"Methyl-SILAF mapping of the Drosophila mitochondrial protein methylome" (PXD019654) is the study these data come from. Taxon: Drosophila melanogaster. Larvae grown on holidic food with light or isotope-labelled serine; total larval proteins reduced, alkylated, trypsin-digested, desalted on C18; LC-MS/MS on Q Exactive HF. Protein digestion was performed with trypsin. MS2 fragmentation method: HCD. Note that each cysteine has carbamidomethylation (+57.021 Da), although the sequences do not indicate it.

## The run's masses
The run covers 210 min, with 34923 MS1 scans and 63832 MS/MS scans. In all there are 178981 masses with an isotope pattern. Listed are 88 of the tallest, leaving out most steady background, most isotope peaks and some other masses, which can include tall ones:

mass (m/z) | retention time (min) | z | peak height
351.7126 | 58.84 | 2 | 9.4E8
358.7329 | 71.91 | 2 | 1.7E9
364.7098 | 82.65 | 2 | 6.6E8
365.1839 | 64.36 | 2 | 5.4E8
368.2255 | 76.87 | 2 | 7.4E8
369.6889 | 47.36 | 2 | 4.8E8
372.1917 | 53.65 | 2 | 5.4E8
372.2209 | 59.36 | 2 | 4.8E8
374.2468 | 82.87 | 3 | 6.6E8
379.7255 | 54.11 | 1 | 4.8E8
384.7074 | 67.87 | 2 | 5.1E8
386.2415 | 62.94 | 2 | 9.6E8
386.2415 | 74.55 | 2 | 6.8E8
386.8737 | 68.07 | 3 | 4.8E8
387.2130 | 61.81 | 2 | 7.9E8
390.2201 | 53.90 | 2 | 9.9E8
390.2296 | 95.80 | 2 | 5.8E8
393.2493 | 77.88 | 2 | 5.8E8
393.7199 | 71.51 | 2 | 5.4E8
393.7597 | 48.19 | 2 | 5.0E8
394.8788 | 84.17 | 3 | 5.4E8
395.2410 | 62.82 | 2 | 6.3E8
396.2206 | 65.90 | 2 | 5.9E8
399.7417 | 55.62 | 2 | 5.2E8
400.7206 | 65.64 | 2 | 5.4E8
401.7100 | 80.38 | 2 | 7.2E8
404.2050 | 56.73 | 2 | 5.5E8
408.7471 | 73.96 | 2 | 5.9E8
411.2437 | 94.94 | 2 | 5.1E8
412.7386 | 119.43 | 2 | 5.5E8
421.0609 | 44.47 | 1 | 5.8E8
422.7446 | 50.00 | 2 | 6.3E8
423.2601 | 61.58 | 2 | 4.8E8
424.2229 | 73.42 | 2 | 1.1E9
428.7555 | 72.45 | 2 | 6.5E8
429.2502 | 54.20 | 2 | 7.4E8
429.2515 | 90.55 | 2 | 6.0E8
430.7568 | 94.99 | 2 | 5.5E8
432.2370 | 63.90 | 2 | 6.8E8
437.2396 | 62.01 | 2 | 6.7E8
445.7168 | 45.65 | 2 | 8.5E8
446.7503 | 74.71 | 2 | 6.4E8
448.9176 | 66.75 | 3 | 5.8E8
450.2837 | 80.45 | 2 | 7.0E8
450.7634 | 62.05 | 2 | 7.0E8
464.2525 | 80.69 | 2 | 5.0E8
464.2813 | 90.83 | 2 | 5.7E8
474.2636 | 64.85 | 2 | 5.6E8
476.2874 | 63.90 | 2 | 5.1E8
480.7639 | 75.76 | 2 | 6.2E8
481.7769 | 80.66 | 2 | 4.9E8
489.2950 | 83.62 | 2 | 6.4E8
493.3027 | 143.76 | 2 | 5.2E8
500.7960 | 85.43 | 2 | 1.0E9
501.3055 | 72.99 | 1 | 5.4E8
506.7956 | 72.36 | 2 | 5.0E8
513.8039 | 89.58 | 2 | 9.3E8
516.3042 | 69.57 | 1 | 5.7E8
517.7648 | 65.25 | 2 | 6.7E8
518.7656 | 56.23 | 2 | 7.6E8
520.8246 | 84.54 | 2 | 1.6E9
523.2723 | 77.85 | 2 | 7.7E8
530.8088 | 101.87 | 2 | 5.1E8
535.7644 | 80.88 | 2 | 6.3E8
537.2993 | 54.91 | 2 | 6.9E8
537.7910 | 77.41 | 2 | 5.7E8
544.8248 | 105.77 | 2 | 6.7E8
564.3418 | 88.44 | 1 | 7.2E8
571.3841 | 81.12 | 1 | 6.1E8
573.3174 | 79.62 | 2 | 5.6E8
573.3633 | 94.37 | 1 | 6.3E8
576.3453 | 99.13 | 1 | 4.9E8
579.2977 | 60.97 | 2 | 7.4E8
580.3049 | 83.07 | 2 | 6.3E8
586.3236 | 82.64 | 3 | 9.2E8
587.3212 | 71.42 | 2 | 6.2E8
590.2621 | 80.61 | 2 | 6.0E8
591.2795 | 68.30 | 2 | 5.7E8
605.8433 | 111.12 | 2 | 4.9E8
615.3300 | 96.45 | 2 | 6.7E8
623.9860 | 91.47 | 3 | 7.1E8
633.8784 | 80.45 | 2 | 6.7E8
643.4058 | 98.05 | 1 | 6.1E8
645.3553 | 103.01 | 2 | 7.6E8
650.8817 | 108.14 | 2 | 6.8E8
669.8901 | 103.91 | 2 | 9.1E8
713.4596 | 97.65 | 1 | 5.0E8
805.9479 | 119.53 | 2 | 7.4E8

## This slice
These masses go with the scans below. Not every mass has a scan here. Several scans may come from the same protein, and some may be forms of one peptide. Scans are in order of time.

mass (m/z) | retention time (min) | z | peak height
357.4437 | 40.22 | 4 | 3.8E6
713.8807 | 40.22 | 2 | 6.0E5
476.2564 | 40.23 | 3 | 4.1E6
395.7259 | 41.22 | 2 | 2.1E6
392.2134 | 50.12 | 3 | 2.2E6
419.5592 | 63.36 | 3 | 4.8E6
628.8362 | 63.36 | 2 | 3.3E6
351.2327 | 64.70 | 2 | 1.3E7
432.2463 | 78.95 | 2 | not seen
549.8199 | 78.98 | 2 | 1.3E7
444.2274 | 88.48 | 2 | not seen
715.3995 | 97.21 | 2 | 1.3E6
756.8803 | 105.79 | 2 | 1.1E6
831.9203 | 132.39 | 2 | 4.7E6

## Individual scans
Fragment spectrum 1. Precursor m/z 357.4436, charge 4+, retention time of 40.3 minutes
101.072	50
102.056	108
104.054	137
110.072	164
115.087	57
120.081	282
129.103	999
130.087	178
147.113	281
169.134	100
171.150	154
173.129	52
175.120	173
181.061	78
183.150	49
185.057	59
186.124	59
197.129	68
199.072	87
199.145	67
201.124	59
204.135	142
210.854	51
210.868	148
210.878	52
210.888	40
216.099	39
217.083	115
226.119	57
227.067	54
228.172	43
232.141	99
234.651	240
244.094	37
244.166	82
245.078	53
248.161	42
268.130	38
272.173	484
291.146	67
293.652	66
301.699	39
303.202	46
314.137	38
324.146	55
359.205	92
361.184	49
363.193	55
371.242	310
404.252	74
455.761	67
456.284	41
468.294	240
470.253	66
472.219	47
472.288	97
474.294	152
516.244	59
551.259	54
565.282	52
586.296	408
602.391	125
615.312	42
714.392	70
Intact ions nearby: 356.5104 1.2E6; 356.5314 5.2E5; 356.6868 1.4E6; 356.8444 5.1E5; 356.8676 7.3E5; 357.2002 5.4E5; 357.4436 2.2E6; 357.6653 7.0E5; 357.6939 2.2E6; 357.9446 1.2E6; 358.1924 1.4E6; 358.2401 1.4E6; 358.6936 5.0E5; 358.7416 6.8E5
Peaks accounted for: 101.07 [imm Q], 102.06 [imm E], 104.05 [imm M], 175.12 [y1], 232.14 [y2], 293.65 [y5++], 361.18 [y3], 455.76 [y8++], 472.22 [y4-NH3], 586.30 [y5], 714.39 [y6]
Candidates:
1) MKQEPVKPQEGR: highly likely, 90%
Source protein: Ras-like GTP-binding protein Rho1 (Rho1, P48148)

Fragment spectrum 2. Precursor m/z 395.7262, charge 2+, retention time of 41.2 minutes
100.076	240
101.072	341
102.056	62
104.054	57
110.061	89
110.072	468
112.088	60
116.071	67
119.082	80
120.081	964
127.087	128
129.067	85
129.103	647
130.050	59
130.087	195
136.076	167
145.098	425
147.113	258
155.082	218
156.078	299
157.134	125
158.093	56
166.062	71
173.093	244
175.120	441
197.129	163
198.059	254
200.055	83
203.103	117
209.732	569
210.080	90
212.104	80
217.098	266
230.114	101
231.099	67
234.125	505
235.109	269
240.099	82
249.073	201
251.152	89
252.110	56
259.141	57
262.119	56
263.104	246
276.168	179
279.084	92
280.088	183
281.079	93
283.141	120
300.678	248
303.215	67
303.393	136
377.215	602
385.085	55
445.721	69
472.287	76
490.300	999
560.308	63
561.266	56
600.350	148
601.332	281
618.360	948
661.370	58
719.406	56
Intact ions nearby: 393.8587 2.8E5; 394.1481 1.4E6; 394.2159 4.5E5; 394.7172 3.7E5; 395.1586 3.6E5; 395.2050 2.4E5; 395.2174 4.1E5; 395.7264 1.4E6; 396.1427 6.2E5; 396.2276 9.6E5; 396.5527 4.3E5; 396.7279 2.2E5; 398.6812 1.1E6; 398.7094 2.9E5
Peaks accounted for: 101.07 [imm Q], 112.09 [imm R-NH3], 145.10 [a2], 155.08 [b2-H2O], 158.09 [y1-NH3], 173.09 [b2], 175.12 [y1], 259.14 [y2-NH3], 276.17 [y2], 283.14 [b3-H2O], 300.68 [y5-H2O++], 472.29 [y4-H2O], 490.30 [y4], 600.35 [y5-H2O], 601.33 [y5-NH3], 618.36 [y5]
Candidates:
1) TAQTITR: about even, 60%
2) something unlisted: about even, 40%
Source protein: Beta-glucuronidase (betaGlu, Q9V9T9), if the peptide is right

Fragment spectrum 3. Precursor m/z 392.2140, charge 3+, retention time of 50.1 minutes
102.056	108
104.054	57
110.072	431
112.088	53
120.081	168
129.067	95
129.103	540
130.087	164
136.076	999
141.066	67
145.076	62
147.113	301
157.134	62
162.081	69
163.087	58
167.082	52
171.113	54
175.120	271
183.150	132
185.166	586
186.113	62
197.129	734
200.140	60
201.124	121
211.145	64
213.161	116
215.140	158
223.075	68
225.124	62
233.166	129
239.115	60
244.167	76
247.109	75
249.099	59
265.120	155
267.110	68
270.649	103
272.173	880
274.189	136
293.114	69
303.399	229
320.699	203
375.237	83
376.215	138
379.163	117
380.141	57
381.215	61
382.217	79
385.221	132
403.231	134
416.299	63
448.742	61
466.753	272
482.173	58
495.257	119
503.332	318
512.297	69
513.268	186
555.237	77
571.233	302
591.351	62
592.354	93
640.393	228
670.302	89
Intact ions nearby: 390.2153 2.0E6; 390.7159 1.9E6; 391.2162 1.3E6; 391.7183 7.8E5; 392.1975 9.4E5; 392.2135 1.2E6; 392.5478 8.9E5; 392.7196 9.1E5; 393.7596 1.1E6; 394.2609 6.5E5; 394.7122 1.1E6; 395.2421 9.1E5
Peaks accounted for: 102.06 [a1], 110.07 [imm H], 112.09 [imm R-NH3], 129.10 [y1-H2O], 130.09 [y1-NH3], 136.08 [imm Y], 147.11 [y1], 200.14 [y3-NH3++], 215.14 [a2], 225.12 [b2-H2O], 320.70 [y5++], 376.22 [y6-H2O++], 385.22 [y6++], 416.30 [y3], 466.75 [y7++], 503.33 [y4], 640.39 [y5]
Candidates:
1) ELYEHSLRK: almost certain, 99%
Source protein: Acyl-coenzyme A oxidase 1 (Acox1, Q7KML2)

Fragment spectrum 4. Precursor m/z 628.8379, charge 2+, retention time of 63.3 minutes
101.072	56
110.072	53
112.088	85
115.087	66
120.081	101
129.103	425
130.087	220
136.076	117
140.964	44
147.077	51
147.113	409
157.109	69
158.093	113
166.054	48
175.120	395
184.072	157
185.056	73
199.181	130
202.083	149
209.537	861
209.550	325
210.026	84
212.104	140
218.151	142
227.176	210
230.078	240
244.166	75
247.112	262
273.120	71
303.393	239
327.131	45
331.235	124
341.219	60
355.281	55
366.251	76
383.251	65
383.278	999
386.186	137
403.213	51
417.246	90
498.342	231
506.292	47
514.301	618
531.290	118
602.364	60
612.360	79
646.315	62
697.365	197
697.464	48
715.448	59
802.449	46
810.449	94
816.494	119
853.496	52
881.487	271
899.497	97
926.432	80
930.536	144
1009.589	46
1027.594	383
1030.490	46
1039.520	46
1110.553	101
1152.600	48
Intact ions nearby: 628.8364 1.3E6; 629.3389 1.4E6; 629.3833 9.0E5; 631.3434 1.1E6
Peaks accounted for: 112.09 [imm R-NH3], 129.10 [y1-H2O], 130.09 [y1-NH3], 147.11 [y1], 202.08 [a2], 218.15 [y2], 230.08 [b2], 327.13 [b3], 331.24 [y3], 514.30 [y9++], 602.36 [y5], 697.37 [internal PNTIRD], 715.45 [y6], 816.49 [y7], 926.43 [b8], 930.54 [y8], 1009.59 [y9-H2O], 1027.59 [y9], 1039.52 [b9], 1110.55 [b10]
Candidates:
1) NDPNTIRDLAK: almost certain, 99%
Source protein: Ras-like GTP-binding protein Rho1 (Rho1, P48148)

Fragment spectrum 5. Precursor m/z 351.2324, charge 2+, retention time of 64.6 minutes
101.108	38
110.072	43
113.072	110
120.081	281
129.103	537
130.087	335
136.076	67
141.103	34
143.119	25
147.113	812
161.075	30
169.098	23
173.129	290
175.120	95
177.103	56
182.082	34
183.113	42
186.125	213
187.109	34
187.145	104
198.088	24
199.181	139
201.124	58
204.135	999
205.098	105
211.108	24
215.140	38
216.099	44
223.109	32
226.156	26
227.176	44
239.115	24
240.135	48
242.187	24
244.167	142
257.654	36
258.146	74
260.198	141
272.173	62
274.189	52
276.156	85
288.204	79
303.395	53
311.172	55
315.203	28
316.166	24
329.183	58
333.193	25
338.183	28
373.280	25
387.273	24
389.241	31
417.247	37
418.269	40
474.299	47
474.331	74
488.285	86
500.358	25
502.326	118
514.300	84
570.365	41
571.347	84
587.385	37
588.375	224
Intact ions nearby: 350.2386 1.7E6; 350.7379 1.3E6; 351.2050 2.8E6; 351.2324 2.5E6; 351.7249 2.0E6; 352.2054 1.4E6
Peaks accounted for: 101.11 [imm K], 129.10 [y1-H2O], 130.09 [y1-NH3], 143.12 [a2], 147.11 [y1], 198.09 [internal GSA-H2O], 216.10 [internal GSA], 240.14 [b3-H2O], 242.19 [y2-H2O], 258.15 [b3], 260.20 [y2], 311.17 [b4-H2O], 329.18 [b4], 373.28 [y3], 570.37 [y6-H2O], 571.35 [y6-NH3], 588.38 [y6]
Candidates:
1) LGSAILK: almost certain, 98%
Source protein: Acyl-coenzyme A oxidase 1 (Acox1, Q7KML2)

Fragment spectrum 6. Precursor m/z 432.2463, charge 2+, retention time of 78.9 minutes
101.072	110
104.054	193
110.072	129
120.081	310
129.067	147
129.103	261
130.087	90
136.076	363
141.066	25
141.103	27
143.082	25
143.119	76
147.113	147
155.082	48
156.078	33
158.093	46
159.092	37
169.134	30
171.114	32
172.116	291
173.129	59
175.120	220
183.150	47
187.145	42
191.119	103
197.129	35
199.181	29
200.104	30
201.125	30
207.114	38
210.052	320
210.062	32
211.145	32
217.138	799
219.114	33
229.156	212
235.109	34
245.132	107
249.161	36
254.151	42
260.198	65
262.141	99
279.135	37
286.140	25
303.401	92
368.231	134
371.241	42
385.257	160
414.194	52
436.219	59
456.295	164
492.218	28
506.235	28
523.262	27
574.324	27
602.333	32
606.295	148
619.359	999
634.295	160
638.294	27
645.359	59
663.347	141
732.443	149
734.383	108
Peaks accounted for: 104.05 [imm M], 136.08 [imm Y], 158.09 [y1-NH3], 175.12 [y1], 183.15 [internal PI-CO], 207.11 [internal YA-CO], 211.15 [internal PI], 217.14 [a2], 235.11 [internal YA], 245.13 [b2], 368.23 [y3-NH3], 385.26 [y3], 456.30 [y4], 602.33 [y5-NH3], 619.36 [y5], 732.44 [y6]
Candidates:
1) MIYAPIR: highly likely, 90%
Source protein: Adenosine deaminase (Adgf-A, Q9VVK5)

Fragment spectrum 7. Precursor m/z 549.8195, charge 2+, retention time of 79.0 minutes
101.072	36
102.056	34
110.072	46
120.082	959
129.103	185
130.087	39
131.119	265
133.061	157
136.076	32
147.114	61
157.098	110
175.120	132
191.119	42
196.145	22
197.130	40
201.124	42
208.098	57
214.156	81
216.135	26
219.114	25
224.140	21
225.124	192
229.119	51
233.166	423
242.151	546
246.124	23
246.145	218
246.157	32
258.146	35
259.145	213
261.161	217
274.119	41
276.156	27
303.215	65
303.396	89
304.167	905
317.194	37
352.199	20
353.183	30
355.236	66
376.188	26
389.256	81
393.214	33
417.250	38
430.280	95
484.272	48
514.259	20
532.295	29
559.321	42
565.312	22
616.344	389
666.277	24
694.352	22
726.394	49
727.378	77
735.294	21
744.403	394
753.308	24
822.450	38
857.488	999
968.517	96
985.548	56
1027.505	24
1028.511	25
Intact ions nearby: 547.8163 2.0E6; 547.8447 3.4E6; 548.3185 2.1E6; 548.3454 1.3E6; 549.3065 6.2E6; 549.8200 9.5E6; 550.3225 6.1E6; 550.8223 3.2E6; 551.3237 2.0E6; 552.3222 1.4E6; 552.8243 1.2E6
Peaks accounted for: 101.07 [imm Q], 102.06 [imm E], 175.12 [y1], 214.16 [a2], 224.14 [b2-H2O], 225.12 [b2-NH3], 242.15 [b2], 246.16 [y2], 317.19 [y3], 355.24 [b3], 430.28 [y4], 484.27 [y9-H2O++], 559.32 [y5], 616.34 [y6], 726.39 [y7-H2O], 727.38 [y7-NH3], 744.40 [y7], 857.49 [y8], 968.52 [y9-NH3], 985.55 [y9]
Candidates:
1) IQLQGELAAR: almost certain, 99%
Source protein: RE38146p (Dmel\CG8323, Q7JZE8)

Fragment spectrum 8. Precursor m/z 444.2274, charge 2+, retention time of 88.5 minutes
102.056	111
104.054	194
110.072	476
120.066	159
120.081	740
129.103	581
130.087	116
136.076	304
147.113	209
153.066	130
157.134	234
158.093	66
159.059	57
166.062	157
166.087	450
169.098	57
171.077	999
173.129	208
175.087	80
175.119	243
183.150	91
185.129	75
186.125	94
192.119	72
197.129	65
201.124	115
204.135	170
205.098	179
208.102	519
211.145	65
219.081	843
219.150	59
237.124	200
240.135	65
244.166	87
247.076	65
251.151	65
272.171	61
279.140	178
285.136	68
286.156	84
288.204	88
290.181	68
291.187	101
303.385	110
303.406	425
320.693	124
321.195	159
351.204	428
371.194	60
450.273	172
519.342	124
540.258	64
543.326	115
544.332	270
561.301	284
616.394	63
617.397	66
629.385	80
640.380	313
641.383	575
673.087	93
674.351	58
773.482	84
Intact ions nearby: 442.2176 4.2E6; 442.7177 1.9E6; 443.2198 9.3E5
Peaks accounted for: none made
Candidates: none found

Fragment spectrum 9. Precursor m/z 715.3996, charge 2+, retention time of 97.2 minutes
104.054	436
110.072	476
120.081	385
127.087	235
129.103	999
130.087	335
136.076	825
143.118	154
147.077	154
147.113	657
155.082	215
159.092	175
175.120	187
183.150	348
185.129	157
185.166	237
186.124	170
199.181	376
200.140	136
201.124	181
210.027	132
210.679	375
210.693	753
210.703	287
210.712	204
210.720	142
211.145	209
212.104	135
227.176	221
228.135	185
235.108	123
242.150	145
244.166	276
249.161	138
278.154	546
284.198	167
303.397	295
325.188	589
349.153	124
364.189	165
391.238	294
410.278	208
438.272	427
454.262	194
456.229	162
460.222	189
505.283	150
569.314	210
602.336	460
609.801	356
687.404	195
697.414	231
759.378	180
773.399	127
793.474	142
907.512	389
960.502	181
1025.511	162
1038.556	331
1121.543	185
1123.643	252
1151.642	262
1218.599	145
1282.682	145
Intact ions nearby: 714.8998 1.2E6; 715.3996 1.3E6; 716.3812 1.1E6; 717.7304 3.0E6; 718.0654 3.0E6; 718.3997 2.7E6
Peaks accounted for: 104.05 [imm M], 129.10 [y1-H2O], 130.09 [y1-NH3], 147.11 [y1], 186.12 [a2], 278.15 [y2], 325.19 [internal PLN], 391.24 [y3], 454.26 [b8++], 793.47 [b7], 907.51 [b8], 960.50 [y8], 1038.56 [b9], 1123.64 [a10], 1151.64 [b10], 1282.68 [b11]
Candidates:
1) NVRVPLNNMLMK at M+1: almost certain, 99%
Source protein: Acyl-coenzyme A oxidase 1 (Acox1, Q7KML2)

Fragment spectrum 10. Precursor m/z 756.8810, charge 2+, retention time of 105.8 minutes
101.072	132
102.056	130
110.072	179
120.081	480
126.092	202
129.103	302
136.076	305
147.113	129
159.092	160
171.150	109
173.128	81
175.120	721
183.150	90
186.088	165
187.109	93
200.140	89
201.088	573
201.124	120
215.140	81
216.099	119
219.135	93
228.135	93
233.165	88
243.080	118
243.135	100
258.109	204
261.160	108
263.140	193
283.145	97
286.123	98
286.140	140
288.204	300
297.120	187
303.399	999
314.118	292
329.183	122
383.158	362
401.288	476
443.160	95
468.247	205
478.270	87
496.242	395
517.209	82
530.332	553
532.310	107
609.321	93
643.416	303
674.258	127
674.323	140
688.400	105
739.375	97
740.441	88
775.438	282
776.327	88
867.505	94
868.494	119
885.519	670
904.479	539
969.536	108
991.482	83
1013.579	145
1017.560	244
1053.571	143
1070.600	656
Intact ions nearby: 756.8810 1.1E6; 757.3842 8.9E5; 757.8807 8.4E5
Peaks accounted for: 101.07 [imm Q], 102.06 [imm E], 175.12 [y1], 243.08 [b2], 258.11 [internal AEG], 286.12 [a3], 288.20 [y2], 314.12 [b3], 401.29 [y3], 443.16 [b4], 530.33 [y4], 643.42 [y5], 867.51 [y7-H2O], 868.49 [y7-NH3], 885.52 [y7], 1013.58 [y8], 1053.57 [y9-NH3], 1070.60 [y9]
Candidates:
1) [Gln->pyro-Glu]-QMAEGQQNLELIR: almost certain, 99%
Source protein: LYR motif-containing protein 4 homolog (bcn92, O46098)

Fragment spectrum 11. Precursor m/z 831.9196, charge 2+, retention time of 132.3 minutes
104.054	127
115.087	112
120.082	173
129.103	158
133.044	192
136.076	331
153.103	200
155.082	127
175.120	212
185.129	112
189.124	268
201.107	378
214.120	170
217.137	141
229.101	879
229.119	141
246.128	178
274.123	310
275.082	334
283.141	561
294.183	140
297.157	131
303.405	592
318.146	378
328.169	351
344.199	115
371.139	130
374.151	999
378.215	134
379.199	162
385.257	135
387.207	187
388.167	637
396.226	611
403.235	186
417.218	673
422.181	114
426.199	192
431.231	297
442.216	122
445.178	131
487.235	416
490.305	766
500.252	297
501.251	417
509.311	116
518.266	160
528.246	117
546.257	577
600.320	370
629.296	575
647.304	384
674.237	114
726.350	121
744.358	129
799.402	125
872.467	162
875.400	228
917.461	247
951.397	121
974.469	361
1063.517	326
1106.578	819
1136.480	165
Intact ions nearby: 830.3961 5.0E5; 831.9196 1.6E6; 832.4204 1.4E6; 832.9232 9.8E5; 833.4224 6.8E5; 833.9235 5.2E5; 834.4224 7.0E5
Peaks accounted for: none made
Candidates: no confident match

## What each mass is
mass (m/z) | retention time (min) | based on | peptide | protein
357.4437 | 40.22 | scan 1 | MKQEPVKPQEGR | Rho1
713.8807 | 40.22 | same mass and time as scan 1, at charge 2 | MKQEPVKPQEGR | Rho1
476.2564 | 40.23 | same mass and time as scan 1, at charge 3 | MKQEPVKPQEGR | Rho1
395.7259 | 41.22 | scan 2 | TAQTITR (uncertain) | betaGlu, if the peptide is right
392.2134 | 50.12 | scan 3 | ELYEHSLRK | Acox1
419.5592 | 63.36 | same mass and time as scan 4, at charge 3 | NDPNTIRDLAK | Rho1
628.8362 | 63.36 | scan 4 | NDPNTIRDLAK | Rho1
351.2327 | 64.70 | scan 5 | LGSAILK | Acox1
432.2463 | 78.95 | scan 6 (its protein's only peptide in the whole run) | MIYAPIR | Adgf-A (rests on one peptide)
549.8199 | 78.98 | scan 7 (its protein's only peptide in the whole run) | IQLQGELAAR | RE38146p (Q7JZE8) (rests on one peptide)
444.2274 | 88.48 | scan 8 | no label | -
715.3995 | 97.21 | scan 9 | NVRVPLNNMLMK at M+1 | Acox1
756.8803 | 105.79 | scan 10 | [Gln->pyro-Glu]-QMAEGQQNLELIR | bcn92
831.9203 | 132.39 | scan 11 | no label | -

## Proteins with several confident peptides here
- Scans 1 and 4: 2 peptides of Ras-like GTP-binding protein Rho1 (Rho1, P48148). These scans cover residues 123-145 of its 192 residues.
- Scans 3, 5 and 9: 3 peptides of Acyl-coenzyme A oxidase 1 (Acox1, Q7KML2). These scans cover residues 64-72, 102-108 and 257-268 of its 669 residues.